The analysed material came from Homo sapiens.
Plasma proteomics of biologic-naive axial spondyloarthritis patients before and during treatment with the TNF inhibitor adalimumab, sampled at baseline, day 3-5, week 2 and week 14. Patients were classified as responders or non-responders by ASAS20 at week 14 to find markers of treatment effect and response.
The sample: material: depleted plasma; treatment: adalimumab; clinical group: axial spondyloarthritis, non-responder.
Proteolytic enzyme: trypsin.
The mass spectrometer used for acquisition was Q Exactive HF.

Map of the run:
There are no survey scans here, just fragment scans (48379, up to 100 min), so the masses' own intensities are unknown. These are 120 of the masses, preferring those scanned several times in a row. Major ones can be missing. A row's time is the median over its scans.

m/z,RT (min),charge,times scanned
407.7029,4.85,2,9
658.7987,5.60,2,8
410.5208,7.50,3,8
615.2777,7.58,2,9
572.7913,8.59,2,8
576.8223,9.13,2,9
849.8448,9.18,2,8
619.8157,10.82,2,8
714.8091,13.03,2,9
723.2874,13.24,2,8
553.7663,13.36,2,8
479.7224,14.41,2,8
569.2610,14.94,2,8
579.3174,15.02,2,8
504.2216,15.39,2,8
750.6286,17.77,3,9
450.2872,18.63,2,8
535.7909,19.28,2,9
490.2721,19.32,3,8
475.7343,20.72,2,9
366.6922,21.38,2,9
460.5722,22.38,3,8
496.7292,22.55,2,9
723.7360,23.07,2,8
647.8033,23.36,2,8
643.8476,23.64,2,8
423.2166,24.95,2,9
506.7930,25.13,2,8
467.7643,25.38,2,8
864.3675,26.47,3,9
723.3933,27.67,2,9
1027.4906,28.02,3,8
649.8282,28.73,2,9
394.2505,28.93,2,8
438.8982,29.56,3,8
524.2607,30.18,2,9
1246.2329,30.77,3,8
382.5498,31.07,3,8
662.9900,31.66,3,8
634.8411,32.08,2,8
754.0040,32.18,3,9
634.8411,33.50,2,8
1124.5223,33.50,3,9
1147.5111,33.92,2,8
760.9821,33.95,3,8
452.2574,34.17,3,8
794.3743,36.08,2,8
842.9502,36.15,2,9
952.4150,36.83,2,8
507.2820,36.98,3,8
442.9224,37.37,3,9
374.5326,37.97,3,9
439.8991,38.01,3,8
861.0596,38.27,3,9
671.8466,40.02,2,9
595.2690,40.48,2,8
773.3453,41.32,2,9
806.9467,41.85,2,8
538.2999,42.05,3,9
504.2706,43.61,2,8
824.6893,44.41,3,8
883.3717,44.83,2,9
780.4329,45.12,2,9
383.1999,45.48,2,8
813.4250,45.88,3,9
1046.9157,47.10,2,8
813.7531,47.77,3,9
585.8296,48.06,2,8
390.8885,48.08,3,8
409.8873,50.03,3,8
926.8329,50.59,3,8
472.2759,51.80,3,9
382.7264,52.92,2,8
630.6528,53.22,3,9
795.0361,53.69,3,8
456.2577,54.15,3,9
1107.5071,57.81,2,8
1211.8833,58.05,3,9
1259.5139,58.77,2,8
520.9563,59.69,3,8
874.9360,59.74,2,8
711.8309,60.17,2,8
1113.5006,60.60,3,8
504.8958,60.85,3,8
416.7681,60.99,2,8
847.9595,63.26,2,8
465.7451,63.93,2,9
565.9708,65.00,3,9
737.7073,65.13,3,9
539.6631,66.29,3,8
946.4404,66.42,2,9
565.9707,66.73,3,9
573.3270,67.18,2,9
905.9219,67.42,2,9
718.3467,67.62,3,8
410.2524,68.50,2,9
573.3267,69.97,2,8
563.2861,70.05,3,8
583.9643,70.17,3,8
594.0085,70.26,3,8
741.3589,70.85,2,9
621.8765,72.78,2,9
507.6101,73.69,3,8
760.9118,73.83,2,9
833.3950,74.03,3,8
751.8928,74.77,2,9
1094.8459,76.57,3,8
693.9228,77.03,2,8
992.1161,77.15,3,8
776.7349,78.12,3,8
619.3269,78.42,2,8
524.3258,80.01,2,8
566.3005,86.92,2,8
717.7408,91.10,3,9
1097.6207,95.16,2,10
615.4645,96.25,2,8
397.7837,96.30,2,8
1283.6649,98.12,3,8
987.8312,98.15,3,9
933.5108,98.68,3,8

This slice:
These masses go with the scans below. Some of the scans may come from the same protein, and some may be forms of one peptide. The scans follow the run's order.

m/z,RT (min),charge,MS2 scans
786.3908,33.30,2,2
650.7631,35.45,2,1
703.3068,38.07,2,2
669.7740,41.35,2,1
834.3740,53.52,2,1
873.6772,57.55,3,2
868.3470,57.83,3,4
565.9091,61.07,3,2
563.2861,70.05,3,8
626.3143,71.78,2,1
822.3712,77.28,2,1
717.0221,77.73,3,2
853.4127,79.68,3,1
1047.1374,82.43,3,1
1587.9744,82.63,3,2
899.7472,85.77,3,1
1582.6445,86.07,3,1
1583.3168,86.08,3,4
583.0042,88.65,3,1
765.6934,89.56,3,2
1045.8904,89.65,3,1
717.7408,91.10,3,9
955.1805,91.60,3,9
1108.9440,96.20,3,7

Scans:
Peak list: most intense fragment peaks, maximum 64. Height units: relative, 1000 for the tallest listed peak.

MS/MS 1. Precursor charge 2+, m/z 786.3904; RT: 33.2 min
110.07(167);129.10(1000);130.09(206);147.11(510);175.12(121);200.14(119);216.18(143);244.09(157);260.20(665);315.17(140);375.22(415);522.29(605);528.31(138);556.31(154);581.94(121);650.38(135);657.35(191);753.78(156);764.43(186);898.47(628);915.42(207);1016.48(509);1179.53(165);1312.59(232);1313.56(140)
First choice: AKDQLTC[Trioxidation]NKFDLK (high)
Peak identities:
y1-H2O: 129.10
y1-NH3: 130.09
y1: 147.11
b2: 200.14
int. DQ: 244.09
y2: 260.20
b3: 315.17
y3: 375.22
y4: 522.29
a5: 528.31
b5: 556.31
y5: 650.38
b6: 657.35
y6: 764.43
y7: 915.42
y8: 1016.48
b10-H2O: 1179.53
b11: 1312.59

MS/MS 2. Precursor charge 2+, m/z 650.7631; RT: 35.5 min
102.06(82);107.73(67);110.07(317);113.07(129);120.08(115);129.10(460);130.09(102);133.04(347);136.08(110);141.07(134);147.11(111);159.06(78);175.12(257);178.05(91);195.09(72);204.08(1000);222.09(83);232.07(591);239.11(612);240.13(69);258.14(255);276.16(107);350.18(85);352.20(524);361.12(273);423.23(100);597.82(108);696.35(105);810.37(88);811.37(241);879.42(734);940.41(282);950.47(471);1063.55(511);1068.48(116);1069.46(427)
First choice: C[Carbamidomethyl]AEEN[Deamidated]C[Carbamidomethyl]FIQ[Deamidated]K (very high)
Peak identities:
Imm-E: 102.06
Imm-F: 120.08
y1-H2O: 129.10
y1-NH3: 130.09
a1: 133.04
y1: 147.11
a2: 204.08
b2: 232.07
y2-H2O: 258.14
y2: 276.16
b3: 361.12
y5: 696.35
y6: 811.37
y7: 940.41
y8: 1069.46

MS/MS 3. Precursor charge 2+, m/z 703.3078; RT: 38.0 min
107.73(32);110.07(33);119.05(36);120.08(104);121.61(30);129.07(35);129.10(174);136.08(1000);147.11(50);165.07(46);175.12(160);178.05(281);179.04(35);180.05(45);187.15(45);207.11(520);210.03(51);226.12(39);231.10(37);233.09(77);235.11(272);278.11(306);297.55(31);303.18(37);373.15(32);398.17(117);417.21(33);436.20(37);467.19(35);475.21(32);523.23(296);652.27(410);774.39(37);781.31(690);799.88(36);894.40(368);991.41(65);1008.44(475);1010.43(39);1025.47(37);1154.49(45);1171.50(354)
First choice: AYYNLEESC[Carbamidomethyl]TR (very high)
Peak identities:
Imm-Y: 136.08
y1: 175.12
a2: 207.11
b2: 235.11
int. YN: 278.11
b3: 398.17
y3: 436.20
y4: 523.23
y5: 652.27
y6: 781.31
y7: 894.40
y8-NH3: 991.41
y8: 1008.44
y9-NH3: 1154.49
y9: 1171.50

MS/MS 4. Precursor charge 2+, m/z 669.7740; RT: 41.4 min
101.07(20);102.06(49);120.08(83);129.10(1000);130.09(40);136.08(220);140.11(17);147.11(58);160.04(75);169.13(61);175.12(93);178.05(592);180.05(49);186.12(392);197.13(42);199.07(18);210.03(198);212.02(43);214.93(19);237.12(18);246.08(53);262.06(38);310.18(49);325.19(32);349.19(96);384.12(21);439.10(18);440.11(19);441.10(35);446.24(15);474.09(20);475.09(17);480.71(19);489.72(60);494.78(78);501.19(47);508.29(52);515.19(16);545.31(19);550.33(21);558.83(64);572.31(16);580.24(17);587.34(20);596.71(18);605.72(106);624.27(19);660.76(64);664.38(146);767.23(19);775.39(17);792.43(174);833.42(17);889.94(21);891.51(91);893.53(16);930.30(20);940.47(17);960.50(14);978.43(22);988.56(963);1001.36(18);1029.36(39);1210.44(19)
First choice: not identified

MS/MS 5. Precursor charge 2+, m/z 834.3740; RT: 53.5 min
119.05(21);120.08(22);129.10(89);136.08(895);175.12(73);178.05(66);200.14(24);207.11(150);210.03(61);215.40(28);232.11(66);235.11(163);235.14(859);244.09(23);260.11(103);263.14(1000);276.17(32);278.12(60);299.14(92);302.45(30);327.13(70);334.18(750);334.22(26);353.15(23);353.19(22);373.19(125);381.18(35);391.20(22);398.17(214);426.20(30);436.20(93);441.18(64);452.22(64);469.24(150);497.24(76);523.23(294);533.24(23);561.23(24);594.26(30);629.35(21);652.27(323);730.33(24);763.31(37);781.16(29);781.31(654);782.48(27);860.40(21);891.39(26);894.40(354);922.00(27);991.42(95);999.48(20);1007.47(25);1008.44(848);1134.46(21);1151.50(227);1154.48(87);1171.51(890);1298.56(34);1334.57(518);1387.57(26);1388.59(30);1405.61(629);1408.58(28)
Against scan 3, the neutral mass is about 262.13 Da heavier. Shared peaks include that scan's y1, y3, y4, y5, y6, y7, y8 and y9. Shifted by that mass: that scan's b2 to 497.24 (b4 here).
First choice: VYAYYNLEESC[Carbamidomethyl]TR (very high)
Peak identities:
Imm-Y: 136.08
y1: 175.12
int. YA-CO: 207.11
int. YA: 235.11
a2: 235.14
b2: 263.14
y2: 276.17
int. YN: 278.12
int. YY-CO: 299.14
int. YY: 327.13
b3: 334.18
int. YNL: 391.20
int. YAY: 398.17
y3: 436.20
int. YYN: 441.18
a4: 469.24
b4: 497.24
y4: 523.23
int. YAYY: 561.23
y5: 652.27
y6-H2O: 763.31
y6: 781.31
y7: 894.40
y8-NH3: 991.42
y8: 1008.44
y9-NH3: 1154.48
y9: 1171.51
y10: 1334.57
y11-NH3: 1388.59
y11: 1405.61

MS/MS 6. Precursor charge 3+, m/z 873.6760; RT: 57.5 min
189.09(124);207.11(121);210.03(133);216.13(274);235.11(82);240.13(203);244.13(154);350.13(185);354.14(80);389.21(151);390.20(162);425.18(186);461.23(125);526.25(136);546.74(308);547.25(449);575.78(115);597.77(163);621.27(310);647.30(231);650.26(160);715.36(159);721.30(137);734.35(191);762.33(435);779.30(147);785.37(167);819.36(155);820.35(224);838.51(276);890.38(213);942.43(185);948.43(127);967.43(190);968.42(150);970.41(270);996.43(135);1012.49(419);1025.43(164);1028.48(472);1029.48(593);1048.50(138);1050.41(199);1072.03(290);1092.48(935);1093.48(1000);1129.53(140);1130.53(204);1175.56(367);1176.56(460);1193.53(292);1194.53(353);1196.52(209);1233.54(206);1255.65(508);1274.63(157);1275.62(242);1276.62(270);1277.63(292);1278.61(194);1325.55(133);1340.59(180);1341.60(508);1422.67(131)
First choice: DTWVEHW[Oxidation]PEEDEC[Carbamidomethyl]QDEENQK (very low) / DTW[Oxidation]VEHWPEEDEC[Carbamidomethyl]QDEENQK (very low)
The site of the modification is ambiguous.
Peak identities for the first candidate:
a2: 189.09
y3: 389.21
y5: 647.30
y6: 762.33
y7: 890.38
b7: 970.41
y8: 1050.41
b10: 1325.55

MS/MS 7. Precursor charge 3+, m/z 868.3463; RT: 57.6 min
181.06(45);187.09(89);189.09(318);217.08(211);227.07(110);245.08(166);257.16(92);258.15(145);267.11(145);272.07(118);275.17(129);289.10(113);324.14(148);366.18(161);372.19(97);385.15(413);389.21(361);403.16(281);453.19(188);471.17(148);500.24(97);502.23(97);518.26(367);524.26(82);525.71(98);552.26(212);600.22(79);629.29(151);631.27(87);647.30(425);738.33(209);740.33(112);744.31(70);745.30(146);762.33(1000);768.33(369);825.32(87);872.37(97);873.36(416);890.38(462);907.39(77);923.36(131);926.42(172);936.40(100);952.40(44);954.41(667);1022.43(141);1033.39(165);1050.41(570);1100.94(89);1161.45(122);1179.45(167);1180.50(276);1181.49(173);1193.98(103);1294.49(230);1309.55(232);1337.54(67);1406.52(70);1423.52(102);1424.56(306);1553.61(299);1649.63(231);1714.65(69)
First choice: DTWVEHWPEEDEC[Carbamidomethyl]QDEENQK (very high)
Peak identities:
a2: 189.09
b2: 217.08
int. ED-H2O: 227.07
int. ED: 245.08
y2-H2O: 257.16
y2-NH3: 258.15
int. EH: 267.11
y2: 275.17
int. C[Carbamidomethyl]Q: 289.10
int. HW: 324.14
int. VEH: 366.18
y3-NH3: 372.19
b3-H2O: 385.15
y3: 389.21
b3: 403.16
int. EHW: 453.19
int. PEED: 471.17
y4-H2O: 500.24
b4: 502.23
y4: 518.26
y8^2: 525.71
int. WVEH: 552.26
int. PEEDE: 600.22
y5-H2O: 629.29
b5: 631.27
y5: 647.30
a6: 740.33
y6-H2O: 744.31
y6-NH3: 745.30
y6: 762.33
b6: 768.33
y13^2: 825.32
y7-H2O: 872.37
y7-NH3: 873.36
y7: 890.38
a7: 926.42
b7-H2O: 936.40
b7: 954.41
y8-NH3: 1033.39
y8: 1050.41
y17^2: 1100.94
y9-H2O: 1161.45
y9: 1179.45
b9: 1180.50
y18^2: 1193.98
y10: 1294.49
b10: 1309.55
y11: 1423.52
b11: 1424.56
b12: 1553.61
y13: 1649.63

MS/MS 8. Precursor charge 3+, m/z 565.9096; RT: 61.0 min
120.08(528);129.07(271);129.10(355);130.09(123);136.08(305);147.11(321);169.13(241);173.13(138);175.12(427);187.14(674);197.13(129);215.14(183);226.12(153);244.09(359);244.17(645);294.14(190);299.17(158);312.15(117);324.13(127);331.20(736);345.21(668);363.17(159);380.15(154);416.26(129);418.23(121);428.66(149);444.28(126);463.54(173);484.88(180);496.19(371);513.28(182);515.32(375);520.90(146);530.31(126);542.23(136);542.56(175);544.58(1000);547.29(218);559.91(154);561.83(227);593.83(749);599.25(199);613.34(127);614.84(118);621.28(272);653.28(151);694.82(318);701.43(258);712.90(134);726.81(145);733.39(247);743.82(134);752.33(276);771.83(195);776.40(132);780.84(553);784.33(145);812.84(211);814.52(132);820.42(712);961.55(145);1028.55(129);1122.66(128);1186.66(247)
First choice: AGDFLEANYM[Oxidation]NLQR, carrying a calcium ion in place of two protons (+37.947 Da) at an undetermined site (high)
Peak identities:
Imm-F: 120.08
b2: 129.07
Imm-Y: 136.08
y1: 175.12
b3: 244.09
y3: 416.26
y11^3: 484.88
y4-NH3: 513.28
y4: 530.31
y13^3: 542.23
y13^3 13C: 542.56
precursor-CH4SO^3: 544.58
precursor-H2O^3: 559.91
y5-CH4SO: 613.34
y10-CH4SO^2: 621.28
y10^2: 653.28
y11-CH4SO^2: 694.82
y11^2: 726.81
y13-CH4SO^2: 780.84
y12^2: 784.33
y13^2: 812.84

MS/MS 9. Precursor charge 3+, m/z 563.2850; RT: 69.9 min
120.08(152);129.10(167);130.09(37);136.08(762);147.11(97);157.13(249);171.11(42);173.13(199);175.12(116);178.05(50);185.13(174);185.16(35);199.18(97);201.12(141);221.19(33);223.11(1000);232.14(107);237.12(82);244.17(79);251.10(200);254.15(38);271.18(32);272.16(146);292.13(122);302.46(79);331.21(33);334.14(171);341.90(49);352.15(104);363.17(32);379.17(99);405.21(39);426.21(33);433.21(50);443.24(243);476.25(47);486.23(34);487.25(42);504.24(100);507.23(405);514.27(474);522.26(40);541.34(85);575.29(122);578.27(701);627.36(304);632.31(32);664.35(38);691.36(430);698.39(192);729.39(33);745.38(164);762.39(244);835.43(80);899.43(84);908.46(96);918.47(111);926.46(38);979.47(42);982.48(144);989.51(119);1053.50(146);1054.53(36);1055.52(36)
First choice: SYTVAIAGYALAQM[Oxidation]GR (very high)
Peak identities:
Imm-Y: 136.08
int. AI-CO: 157.13
int. VA: 171.11
int. TV-CO: 173.13
y1: 175.12
int. AI: 185.13
int. TV: 201.12
a2: 223.11
y2: 232.14
b2: 251.10
int. TVA-H2O: 254.15
int. TVA: 272.16
int. AGY: 292.13
b3-H2O: 334.14
b3: 352.15
int. AGYA: 363.17
y3: 379.17
int. IAGY: 405.21
b4-H2O: 433.21
y4-CH4SO: 443.24
b5-H2O: 504.24
y4: 507.23
y5-CH4SO: 514.27
b5: 522.26
y11-NH3^2: 575.29
y5: 578.27
y6-CH4SO: 627.36
y6: 691.36
y7-CH4SO: 698.39
b8-H2O: 745.38
y7: 762.39
b9-H2O: 908.46
y9-CH4SO: 918.47
b9: 926.46
y9: 982.48
y10: 1053.50

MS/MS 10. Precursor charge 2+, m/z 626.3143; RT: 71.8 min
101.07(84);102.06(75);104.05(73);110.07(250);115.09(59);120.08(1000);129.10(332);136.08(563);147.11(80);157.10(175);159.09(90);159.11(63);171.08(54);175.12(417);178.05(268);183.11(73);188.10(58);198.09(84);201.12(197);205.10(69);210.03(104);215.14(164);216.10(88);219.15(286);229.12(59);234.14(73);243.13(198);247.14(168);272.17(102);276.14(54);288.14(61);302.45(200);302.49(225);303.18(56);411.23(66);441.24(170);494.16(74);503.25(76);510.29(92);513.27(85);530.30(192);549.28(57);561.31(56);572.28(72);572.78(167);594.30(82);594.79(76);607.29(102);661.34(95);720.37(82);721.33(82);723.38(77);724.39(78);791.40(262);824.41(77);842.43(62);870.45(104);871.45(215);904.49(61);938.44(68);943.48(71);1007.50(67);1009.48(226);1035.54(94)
First choice: LEANYMNLQR (very high)
Peak identities:
Imm-Q: 101.07
Imm-E: 102.06
Imm-M: 104.05
Imm-Y: 136.08
y1: 175.12
a2: 215.14
b2: 243.13
y2: 303.18
y4-NH3: 513.27
y4: 530.30
y5: 661.34
y6: 824.41
y7: 938.44
y8: 1009.48

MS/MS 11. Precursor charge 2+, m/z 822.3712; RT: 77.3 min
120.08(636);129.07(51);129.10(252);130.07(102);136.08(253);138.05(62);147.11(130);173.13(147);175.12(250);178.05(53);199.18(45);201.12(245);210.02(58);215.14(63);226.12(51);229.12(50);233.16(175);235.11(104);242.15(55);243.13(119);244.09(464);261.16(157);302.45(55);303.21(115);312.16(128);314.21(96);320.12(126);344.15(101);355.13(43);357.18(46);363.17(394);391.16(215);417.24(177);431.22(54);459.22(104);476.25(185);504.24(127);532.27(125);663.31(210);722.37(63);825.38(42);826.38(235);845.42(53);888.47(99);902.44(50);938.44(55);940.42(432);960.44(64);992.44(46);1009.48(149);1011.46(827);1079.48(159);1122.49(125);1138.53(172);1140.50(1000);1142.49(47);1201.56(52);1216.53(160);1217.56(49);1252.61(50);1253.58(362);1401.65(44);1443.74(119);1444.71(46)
Against scan 8, the neutral mass is about 51.98 Da lighter. Recurring here: scan 8's b2, b3 and y1.
First choice: AGDFLEANYMN[Deamidated]LQ[Deamidated]R (very high)
Peak identities:
Imm-F: 120.08
b2: 129.07
Imm-Y: 136.08
y1: 175.12
int. N[Deamidated]L-CO: 201.12
int. LE-CO: 215.14
int. N[Deamidated]L: 229.12
int. FL-CO: 233.16
int. LE: 243.13
b3: 244.09
int. FL: 261.16
int. GDF: 320.12
a4: 363.17
b4: 391.16
y3: 417.24
a5: 476.25
b5: 504.24
y4: 532.27
y5: 663.31
y6: 826.38
y7: 940.42
y8: 1011.46
y9-H2O: 1122.49
y9: 1140.50
y10: 1253.58

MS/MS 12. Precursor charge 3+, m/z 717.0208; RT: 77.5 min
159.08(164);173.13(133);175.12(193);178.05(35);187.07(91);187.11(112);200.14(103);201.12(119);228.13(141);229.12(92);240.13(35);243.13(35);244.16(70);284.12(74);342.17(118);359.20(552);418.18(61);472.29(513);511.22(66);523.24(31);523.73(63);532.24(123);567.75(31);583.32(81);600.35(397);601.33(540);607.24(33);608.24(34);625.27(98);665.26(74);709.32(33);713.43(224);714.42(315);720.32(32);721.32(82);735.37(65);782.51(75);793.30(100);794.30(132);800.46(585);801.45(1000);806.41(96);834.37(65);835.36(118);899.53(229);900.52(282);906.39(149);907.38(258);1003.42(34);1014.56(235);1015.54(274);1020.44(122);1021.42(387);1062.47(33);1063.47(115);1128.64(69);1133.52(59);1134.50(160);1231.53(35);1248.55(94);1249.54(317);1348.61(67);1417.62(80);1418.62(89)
First choice: DAPDHQ[Deamidated]ELNLDVSLQ[Deamidated]LPSR (high) / DAPDHQ[Deamidated]ELNLDVSLQLPSR isolated at M+1 (very low)
Deamidation and a 13C precursor both add about 1 Da.
Peak identities for the first candidate:
a2: 159.08
int. SL-CO: 173.13
y1: 175.12
b2: 187.07
int. VS: 187.11
int. SL: 201.12
y4-NH3^2: 228.13
int. LD: 229.12
int. EL: 243.13
b3: 284.12
y3-NH3: 342.17
y3: 359.20
y4: 472.29
b9^2: 511.22
b10^2: 567.75
y5-H2O: 583.32
y5: 601.33
int. PDHQ[Deamidated]E: 608.24
b11^2: 625.27
b6: 665.26
b13-H2O^2: 709.32
y6: 714.42
int. PDHQ[Deamidated]EL: 721.32
b7: 794.30
y7: 801.45
y8: 900.52
b8: 907.38
b9-H2O: 1003.42
y9: 1015.54
b9: 1021.42
y10: 1128.64
b10: 1134.50
b11-H2O: 1231.53
b11: 1249.54
b12: 1348.61
b13-H2O: 1417.62
b13-NH3: 1418.62

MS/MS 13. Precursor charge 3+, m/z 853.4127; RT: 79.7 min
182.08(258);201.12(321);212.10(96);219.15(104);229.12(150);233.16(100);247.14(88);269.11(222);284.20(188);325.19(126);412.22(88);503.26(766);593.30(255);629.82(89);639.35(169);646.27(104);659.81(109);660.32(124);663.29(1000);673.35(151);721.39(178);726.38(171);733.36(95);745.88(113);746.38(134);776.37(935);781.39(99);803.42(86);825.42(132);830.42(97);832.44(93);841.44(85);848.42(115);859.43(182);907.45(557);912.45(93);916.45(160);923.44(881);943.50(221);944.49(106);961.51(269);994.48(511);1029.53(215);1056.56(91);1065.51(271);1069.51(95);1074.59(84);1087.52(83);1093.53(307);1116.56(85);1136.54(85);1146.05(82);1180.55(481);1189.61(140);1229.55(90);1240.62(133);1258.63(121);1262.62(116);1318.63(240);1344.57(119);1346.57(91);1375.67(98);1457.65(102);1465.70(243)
First choice: KHYLMWGLSSDFWGEKPNLSY (very high)
Peak identities:
y1: 182.08
y2: 269.11
int. PNL: 325.19
int. GEKP: 412.22
y5: 593.30
b11^2: 659.81
b5: 673.35
y6: 721.39
b12^2: 733.36
b6: 859.43
y8: 907.45
b7: 916.45
b8: 1029.53
y18^2: 1065.51
y9: 1093.53
b9: 1116.56
b19-H2O^2: 1136.54
b20-NH3^2: 1180.55
y10: 1240.62
b11: 1318.63
b12: 1465.70

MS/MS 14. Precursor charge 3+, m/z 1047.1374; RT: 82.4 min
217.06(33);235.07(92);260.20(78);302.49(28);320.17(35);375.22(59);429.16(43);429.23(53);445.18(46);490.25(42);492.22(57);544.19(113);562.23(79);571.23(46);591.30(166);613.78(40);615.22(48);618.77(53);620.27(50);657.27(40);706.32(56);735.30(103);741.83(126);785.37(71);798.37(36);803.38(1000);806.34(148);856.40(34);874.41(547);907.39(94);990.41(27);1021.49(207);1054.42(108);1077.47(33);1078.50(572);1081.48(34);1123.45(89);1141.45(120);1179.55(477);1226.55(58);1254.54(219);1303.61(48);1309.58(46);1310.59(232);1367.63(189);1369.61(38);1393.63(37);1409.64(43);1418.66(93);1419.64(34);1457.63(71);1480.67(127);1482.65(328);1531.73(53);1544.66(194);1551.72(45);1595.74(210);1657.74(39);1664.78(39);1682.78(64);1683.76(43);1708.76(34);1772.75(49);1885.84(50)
First choice: YRGDQDATM[Oxidation]SILDISM[Oxidation]MTGFAPDTDDLK (high) / YRGDQDATM[Oxidation]SILDISMM[Oxidation]TGFAPDTDDLK (very low)
The site of the modification is ambiguous.
Peak identities for the first candidate:
int. M[Oxidation]S-H2O: 217.06
int. M[Oxidation]S: 235.07
y2: 260.20
b2: 320.17
y3: 375.22
int. PDTD: 429.16
int. SILD: 429.23
y4: 490.25
b4: 492.22
int. PDTDD: 544.19
b10-H2O^2: 562.23
b10^2: 571.23
y5: 591.30
b11-H2O^2: 618.77
b5: 620.27
int. PDTDDL: 657.27
y6: 706.32
b6: 735.30
b13^2: 741.83
y7-H2O: 785.37
b14^2: 798.37
y7: 803.38
b7: 806.34
y8-H2O: 856.40
y8: 874.41
b8: 907.39
y9: 1021.49
b9: 1054.42
y10: 1078.50
b10-H2O: 1123.45
b10: 1141.45
y11: 1179.55
a11: 1226.55
b11: 1254.54
y12: 1310.59
b12: 1367.63
y13-CH4SO: 1393.63
y13: 1457.63
y14-CH4SO: 1480.67
b13: 1482.65
b14-CH4SO: 1531.73
y14: 1544.66
b14: 1595.74
y15: 1657.74
b15: 1682.78
y16: 1772.75
y17: 1885.84

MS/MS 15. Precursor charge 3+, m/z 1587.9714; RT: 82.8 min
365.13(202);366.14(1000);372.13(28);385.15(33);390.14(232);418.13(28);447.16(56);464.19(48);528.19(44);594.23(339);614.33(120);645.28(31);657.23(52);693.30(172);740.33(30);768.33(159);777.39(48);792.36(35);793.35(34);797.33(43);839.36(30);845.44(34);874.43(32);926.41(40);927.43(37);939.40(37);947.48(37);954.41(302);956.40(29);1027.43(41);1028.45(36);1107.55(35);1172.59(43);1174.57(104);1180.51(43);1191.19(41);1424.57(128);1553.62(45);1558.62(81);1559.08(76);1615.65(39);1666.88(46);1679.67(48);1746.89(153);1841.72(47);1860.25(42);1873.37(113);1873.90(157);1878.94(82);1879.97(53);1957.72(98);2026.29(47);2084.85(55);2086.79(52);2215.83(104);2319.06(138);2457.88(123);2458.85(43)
First choice: DTWVEHWPEEDEC[Carbamidomethyl]Q[Deamidated]DEENQKQC[Carbamidomethyl]QDLGAFTESM[Oxidation]VVFGC[Carbamidomethyl]PN isolated at M+1 (low) / DTWVEHWPEEDEC[Carbamidomethyl]QDEENQKQ[Deamidated]C[Carbamidomethyl]QDLGAFTESM[Oxidation]VVFGC[Carbamidomethyl]PN isolated at M+1 (very low)
Peak identities for the first candidate:
int. FGC[Carbamidomethyl]: 365.13
y3-H2O: 372.13
b3-H2O: 385.15
y3: 390.14
y4: 447.16
int. VFGC[Carbamidomethyl]: 464.19
y5: 594.23
y6: 693.30
a6: 740.33
b6: 768.33
y7: 792.36
y8: 939.40
b7: 954.41
b9: 1180.51
b11: 1424.57
b12: 1553.62
b24^2: 1559.08
b25^2: 1615.65
b27^2: 1679.67
b15: 1957.72
b33-NH3^2: 2026.29
b16: 2086.79
b17: 2215.83
b19: 2457.88

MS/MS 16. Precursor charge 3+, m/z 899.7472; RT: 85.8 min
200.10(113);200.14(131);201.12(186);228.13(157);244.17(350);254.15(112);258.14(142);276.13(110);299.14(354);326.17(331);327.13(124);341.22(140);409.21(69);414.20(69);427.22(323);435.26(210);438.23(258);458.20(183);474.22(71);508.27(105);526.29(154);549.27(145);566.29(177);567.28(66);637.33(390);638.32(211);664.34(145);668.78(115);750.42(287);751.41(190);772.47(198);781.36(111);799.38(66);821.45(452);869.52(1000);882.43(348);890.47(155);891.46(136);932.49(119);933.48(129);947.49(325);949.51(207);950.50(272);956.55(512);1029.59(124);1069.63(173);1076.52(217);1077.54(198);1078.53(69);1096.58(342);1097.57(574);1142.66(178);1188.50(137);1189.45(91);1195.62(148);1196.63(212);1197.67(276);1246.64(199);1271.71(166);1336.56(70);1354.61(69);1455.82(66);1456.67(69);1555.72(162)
First choice: YYGGGYGSTQATFM[Oxidation]VFQ[Deamidated]ALAQYQK isolated at M+1 (moderate) / YYGGGYGSTQ[Deamidated]ATFM[Oxidation]VFQ[Deamidated]ALAQYQK (very low)
Deamidation and a 13C precursor both add about 1 Da.
Peak identities for the first candidate:
y2-NH3: 258.14
a2: 299.14
b2: 327.13
y3: 438.23
y4-NH3: 549.27
y4: 566.29
y5: 637.33
y6: 750.42
y7: 821.45
y8-NH3: 933.48
y8: 950.50
y9: 1097.57
b12-H2O: 1188.50
y10: 1196.63
b13-NH3: 1336.56

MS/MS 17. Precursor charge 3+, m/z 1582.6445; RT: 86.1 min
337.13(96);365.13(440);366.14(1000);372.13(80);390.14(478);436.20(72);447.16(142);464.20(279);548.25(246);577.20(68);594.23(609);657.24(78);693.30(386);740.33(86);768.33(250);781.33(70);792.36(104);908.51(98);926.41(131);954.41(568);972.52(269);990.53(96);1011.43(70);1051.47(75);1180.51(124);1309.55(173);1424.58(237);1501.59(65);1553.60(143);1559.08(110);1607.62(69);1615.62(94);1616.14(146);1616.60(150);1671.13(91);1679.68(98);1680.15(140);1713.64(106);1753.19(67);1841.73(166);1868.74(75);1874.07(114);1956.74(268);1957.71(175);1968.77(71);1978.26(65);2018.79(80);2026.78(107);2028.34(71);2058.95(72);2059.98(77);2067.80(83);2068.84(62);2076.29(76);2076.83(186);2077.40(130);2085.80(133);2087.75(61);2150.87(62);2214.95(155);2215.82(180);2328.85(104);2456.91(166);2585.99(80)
First choice: DTWVEHWPEEDEC[Carbamidomethyl]QDEENQKQC[Carbamidomethyl]Q[Deamidated]DLGAFTESMVVFGC[Carbamidomethyl]PN isolated at M+1 (low) / DTWVEHWPEEDEC[Carbamidomethyl]QDEENQ[Deamidated]KQC[Carbamidomethyl]QDLGAFTESMVVFGC[Carbamidomethyl]PN isolated at M+1 (very low)
Peak identities for the first candidate:
int. FGC[Carbamidomethyl]: 365.13
y3-H2O: 372.13
y3: 390.14
y4: 447.16
int. VFGC[Carbamidomethyl]: 464.20
y5-NH3: 577.20
y5: 594.23
y6: 693.30
a6: 740.33
b6: 768.33
y7: 792.36
a7: 926.41
b7: 954.41
b8: 1051.47
b9: 1180.51
b10: 1309.55
b11: 1424.58
b23^2: 1501.59
b12: 1553.60
b24^2: 1559.08
b25^2: 1615.62
b27-NH3^2: 1671.13
b27^2: 1679.68
b13: 1713.64
b28^2: 1753.19
b14: 1841.73
b15: 1956.74
b32-NH3^2: 1968.77
b33^2: 2026.78
b16-H2O: 2067.80
b16: 2085.80
b18: 2328.85
b19: 2456.91

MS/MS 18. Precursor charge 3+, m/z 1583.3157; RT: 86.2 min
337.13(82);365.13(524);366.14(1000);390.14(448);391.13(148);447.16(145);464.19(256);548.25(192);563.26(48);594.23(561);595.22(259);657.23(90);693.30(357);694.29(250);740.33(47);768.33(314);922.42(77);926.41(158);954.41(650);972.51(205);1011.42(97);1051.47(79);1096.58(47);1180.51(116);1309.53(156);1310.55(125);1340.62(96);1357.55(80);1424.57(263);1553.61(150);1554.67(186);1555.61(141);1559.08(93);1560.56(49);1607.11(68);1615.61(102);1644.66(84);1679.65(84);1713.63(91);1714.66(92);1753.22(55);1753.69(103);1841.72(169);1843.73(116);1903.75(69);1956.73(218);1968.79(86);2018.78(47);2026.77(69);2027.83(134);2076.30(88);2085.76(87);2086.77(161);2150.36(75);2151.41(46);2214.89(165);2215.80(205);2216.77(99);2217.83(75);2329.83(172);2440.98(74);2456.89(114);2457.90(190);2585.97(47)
First choice: no peptide assigned

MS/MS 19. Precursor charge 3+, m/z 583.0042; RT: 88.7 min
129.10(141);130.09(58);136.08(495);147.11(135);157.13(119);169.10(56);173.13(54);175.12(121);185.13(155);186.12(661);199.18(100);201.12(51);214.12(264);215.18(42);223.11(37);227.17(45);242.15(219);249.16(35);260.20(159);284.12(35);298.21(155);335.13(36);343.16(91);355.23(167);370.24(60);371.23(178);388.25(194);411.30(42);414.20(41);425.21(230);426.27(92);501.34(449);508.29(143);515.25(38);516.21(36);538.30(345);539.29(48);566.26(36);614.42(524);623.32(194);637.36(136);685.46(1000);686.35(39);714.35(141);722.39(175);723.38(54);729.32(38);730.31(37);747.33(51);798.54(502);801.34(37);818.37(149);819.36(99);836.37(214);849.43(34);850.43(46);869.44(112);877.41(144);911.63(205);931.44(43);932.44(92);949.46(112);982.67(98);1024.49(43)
First choice: NVEATSYALLALLQLK (very high)
Peak identities:
y1-H2O: 129.10
y1-NH3: 130.09
Imm-Y: 136.08
y1: 147.11
int. AL-CO: 157.13
int. AL: 185.13
a2: 186.12
int. LL-CO: 199.18
b2: 214.12
int. LL: 227.17
int. LQ: 242.15
y2: 260.20
int. ALL: 298.21
b3: 343.16
int. LLQ: 355.23
y3-H2O: 370.24
y3-NH3: 371.23
y3: 388.25
int. LLAL: 411.30
b4: 414.20
int. ALLQ: 426.27
y4: 501.34
b5: 515.25
y5: 614.42
y6: 685.46
b7-H2O: 747.33
y7: 798.54
b8-H2O: 818.37
b8-NH3: 819.36
y8: 911.63
b9-H2O: 931.44
b9-NH3: 932.44
b9: 949.46
y9: 982.67

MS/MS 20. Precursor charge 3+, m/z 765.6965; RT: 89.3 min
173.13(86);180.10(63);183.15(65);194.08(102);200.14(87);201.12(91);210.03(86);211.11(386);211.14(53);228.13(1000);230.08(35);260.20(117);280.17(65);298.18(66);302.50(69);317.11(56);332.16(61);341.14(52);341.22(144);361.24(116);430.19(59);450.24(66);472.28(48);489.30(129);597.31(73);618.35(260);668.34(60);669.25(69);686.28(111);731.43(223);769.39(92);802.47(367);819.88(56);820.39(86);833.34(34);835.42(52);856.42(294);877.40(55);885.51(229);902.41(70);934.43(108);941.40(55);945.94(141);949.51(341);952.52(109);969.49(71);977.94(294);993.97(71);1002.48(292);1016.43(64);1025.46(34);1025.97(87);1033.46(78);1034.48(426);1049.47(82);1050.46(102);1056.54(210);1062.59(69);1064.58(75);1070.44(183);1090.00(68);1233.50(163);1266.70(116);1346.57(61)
First choice: VQLSNDFDEYIM[Oxidation]AIEQTIK with a sodium ion in place of a proton (+21.982 Da); the site is not settled (high)
Peak identities:
int. LS-CO: 173.13
a2: 200.14
int. LS: 201.12
b2-NH3: 211.11
b2: 228.13
int. ND: 230.08
y2: 260.20
int. SND: 317.11
int. IM[Oxidation]A: 332.16
b3: 341.22
y3: 361.24
int. LSND: 430.19
y4-NH3: 472.28
y4: 489.30
y5: 618.35
y6: 731.43
y7: 802.47
y13^2: 819.88
y13^2 13C: 820.39
y14^2: 877.40
y8-CH4SO: 885.51
y15^2: 934.43
y16-CH4SO^2: 945.94
y8: 949.51
y16^2: 977.94
y17-CH4SO^2: 1002.48
y17-H2O^2: 1025.46
y17-NH3^2: 1025.97
y17^2: 1034.48
y9: 1062.59
b9: 1070.44
y18-NH3^2: 1090.00
b10: 1233.50
b11: 1346.57

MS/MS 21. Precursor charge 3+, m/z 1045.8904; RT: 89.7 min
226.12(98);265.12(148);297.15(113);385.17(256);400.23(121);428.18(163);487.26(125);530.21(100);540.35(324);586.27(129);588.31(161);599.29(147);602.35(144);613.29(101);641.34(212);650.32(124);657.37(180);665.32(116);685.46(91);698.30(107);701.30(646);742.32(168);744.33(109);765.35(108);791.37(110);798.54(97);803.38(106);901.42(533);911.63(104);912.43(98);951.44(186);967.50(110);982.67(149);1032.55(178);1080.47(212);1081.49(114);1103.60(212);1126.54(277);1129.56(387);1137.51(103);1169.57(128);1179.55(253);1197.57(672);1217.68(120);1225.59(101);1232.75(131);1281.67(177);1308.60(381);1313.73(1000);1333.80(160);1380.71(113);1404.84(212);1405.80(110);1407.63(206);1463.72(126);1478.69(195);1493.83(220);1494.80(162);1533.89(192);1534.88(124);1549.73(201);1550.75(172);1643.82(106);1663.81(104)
First choice: NRWEDPGKQ[Deamidated]LYNVEATSYALLALLQLK isolated at M+1 (low) / NRWEDPGKQLYN[Deamidated]VEATSYALLALLQLK isolated at M+1 (very low)
Peak identities for the first candidate:
b4: 586.27
y6: 685.46
b5: 701.30
y7: 798.54
b15^2: 901.42
y8: 911.63
y9: 982.67
y22^2: 1217.68
b10: 1225.59
y11: 1232.75
y12: 1333.80
y13: 1404.84
b26^2: 1494.80
y14: 1533.89

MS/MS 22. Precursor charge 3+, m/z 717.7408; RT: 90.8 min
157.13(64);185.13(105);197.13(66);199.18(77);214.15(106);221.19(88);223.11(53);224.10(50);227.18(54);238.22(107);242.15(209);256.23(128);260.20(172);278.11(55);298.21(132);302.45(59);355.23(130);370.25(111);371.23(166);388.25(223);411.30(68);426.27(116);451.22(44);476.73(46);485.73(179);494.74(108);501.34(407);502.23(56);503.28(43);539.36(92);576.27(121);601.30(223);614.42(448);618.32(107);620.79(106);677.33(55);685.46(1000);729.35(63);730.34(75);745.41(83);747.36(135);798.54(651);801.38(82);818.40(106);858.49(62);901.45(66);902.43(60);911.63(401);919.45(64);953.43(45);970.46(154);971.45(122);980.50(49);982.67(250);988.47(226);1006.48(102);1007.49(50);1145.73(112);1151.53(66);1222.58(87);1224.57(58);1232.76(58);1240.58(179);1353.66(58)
Against scan 19, the neutral mass is about 404.21 Da heavier. Recurring here: that scan's y2, y3, y4, y5, y6, y7, y8 and y9. Shifted by that mass: scan 19's b2 to 618.32 (b5 here), b3 to 747.36 (b6 here), b4 to 818.40 (b7 here), b5 to 919.45 (b8 here), b9 to 1353.66 (b12 here).
First choice: QLYNVEATSYALLALLQLK (very high)
Peak identities:
int. AL-CO: 157.13
int. AL: 185.13
int. LL-CO: 199.18
a2: 214.15
int. LL: 227.18
b2: 242.15
y2: 260.20
int. YN: 278.11
int. ALL: 298.21
int. LLQ: 355.23
y3-H2O: 370.25
y3-NH3: 371.23
y3: 388.25
int. LLAL: 411.30
int. ALLQ: 426.27
y4: 501.34
b4-NH3: 502.23
b5-NH3: 601.30
y5: 614.42
b5: 618.32
y6: 685.46
b6-H2O: 729.35
b6-NH3: 730.34
b6: 747.36
y7: 798.54
b7-NH3: 801.38
b7: 818.40
b8-NH3: 902.43
y8: 911.63
b8: 919.45
y9: 982.67
b9-H2O: 988.47
b9: 1006.48
y10: 1145.73
b10-H2O: 1151.53
b11-H2O: 1222.58
y11: 1232.76
b11: 1240.58
b12: 1353.66

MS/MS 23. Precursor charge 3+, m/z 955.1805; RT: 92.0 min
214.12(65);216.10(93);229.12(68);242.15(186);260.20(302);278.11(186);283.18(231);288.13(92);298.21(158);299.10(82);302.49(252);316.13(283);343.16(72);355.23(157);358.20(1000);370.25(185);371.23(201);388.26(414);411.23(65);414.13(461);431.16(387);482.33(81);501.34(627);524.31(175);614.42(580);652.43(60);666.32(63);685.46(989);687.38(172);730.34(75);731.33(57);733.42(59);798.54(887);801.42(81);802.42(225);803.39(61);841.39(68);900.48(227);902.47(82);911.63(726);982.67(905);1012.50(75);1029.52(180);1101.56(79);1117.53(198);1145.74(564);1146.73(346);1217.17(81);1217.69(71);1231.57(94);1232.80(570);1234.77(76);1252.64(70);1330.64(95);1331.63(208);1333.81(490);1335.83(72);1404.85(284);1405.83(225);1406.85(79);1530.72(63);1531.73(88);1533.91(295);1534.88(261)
Against scan 22, this peptide measures about 712.32 Da heavier. Recurring here: that scan's y2, y3, y4, y5, y6, y7, y8 and y9. Shifted by that mass: that scan's b5 to 1330.64 (b11 here), b7 to 1530.72 (b13 here).
First choice: WEDPGKQLYNVEATSYALLALLQLK (very high)
Peak identities:
int. NV: 214.12
int. VE: 229.12
int. QL: 242.15
y2: 260.20
int. YN: 278.11
int. PGK: 283.18
a2: 288.13
int. ALL: 298.21
b2: 316.13
int. NVE: 343.16
int. LLQ: 355.23
y3-H2O: 370.25
y3-NH3: 371.23
y3: 388.26
int. PGKQ: 411.23
b3: 431.16
y4: 501.34
y5: 614.42
y6: 685.46
b12^2: 730.34
y7: 798.54
b7: 841.39
y8: 911.63
y9: 982.67
b9: 1117.53
b10: 1231.57
b11: 1330.64
y12: 1333.81
y13: 1404.85
b13: 1530.72
b13 13C: 1531.73

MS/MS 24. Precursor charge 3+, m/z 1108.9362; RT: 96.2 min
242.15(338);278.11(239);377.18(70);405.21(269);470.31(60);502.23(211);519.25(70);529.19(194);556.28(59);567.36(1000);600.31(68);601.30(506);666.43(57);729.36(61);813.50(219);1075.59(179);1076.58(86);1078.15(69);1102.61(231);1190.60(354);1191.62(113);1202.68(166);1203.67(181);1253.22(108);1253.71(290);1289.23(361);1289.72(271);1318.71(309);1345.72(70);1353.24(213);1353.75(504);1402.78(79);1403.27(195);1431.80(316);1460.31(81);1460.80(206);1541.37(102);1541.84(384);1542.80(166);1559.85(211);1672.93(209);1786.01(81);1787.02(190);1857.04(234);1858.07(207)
First choice: QLYN[Deamidated]VEATSYALLALLQLKDFDFVPPVVR isolated at M+1 (high)
Peak identities:
b2: 242.15
b3: 405.21
y4: 470.31
b4-H2O: 502.23
y5: 567.36
b5-H2O: 601.30
y6: 666.43
y7: 813.50
y9: 1075.59
precursor-H2O^3: 1102.61
y10: 1190.60
y21^2: 1202.68
y22^2: 1253.22
y11: 1318.71
y24^2: 1353.24
y24^2 13C: 1353.75
y25^2: 1402.78
y25^2 13C: 1403.27
y12: 1431.80
y26^2: 1460.31
y26^2 13C: 1460.80
y27^2: 1541.84
y13-NH3: 1542.80
y13: 1559.85
y14: 1672.93
y15: 1786.01
y15 13C: 1787.02
y16: 1857.04

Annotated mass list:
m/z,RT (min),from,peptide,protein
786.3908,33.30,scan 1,AKDQLTC[Trioxidation]NKFDLK,C3
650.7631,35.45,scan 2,C[Carbamidomethyl]AEEN[Deamidated]C[Carbamidomethyl]FIQ[Deamidated]K,C3
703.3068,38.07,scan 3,AYYNLEESC[Carbamidomethyl]TR,C3
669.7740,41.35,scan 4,no label,-
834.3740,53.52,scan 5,VYAYYNLEESC[Carbamidomethyl]TR,C3
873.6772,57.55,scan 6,DTWVEHW[Oxidation]PEEDEC[Carbamidomethyl]QDEENQK (only a guess),"C3, if the peptide is right"
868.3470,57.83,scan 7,DTWVEHWPEEDEC[Carbamidomethyl]QDEENQK,C3
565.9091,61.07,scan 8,AGDFLEANYM[Oxidation]NLQR with a calcium ion in place of two protons (+37.947 Da) (unlocalised),C3
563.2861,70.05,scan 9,SYTVAIAGYALAQM[Oxidation]GR,C3
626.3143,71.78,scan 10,LEANYMNLQR,C3
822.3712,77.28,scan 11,AGDFLEANYMN[Deamidated]LQ[Deamidated]R,C3
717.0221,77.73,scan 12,DAPDHQ[Deamidated]ELNLDVSLQ[Deamidated]LPSR,C3
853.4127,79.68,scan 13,KHYLMWGLSSDFWGEKPNLSY,C3
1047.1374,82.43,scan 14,YRGDQDATM[Oxidation]SILDISM[Oxidation]MTGFAPDTDDLK (site uncertain),C3
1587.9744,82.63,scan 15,DTWVEHWPEEDEC[Carbamidomethyl]Q[Deamidated]DEENQKQC[Carbamidomethyl]QDLGAFTESM[Oxidation]VVFGC[Carbamidomethyl]PN isolated at M+1 (uncertain),"C3, if the peptide is right"
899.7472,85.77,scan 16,YYGGGYGSTQATFM[Oxidation]VFQ[Deamidated]ALAQYQK isolated at M+1 (uncertain),C3
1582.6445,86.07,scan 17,DTWVEHWPEEDEC[Carbamidomethyl]QDEENQKQC[Carbamidomethyl]Q[Deamidated]DLGAFTESMVVFGC[Carbamidomethyl]PN isolated at M+1 (uncertain),"C3, if the peptide is right"
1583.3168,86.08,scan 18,no label,-
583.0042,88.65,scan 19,NVEATSYALLALLQLK,C3
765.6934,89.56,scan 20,"VQLSNDFDEYIM[Oxidation]AIEQTIK plus a sodium ion in place of a proton (+21.982 Da), site not determined",C3
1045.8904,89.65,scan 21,NRWEDPGKQ[Deamidated]LYNVEATSYALLALLQLK isolated at M+1 (uncertain),C3
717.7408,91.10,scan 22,QLYNVEATSYALLALLQLK,C3
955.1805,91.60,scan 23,WEDPGKQLYNVEATSYALLALLQLK,C3
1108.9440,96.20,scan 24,QLYN[Deamidated]VEATSYALLALLQLKDFDFVPPVVR isolated at M+1,C3

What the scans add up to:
- Scans 1, 2, 3, 5, 7, 8, 9, 10, 11, 12, 13, 14, 16, 19, 20, 21, 22, 23 and 24: 18 peptides of Complement C3 (C3, P01024). These scans cover residues 1172-1201, 1218-1254, 1261-1303, 1352-1364, 1392-1419, 1479-1491, 1513-1522, 1552-1570, 1600-1620 and 1625-1644 of its 1663 residues. Scans 6, 15 and 17 may belong here too.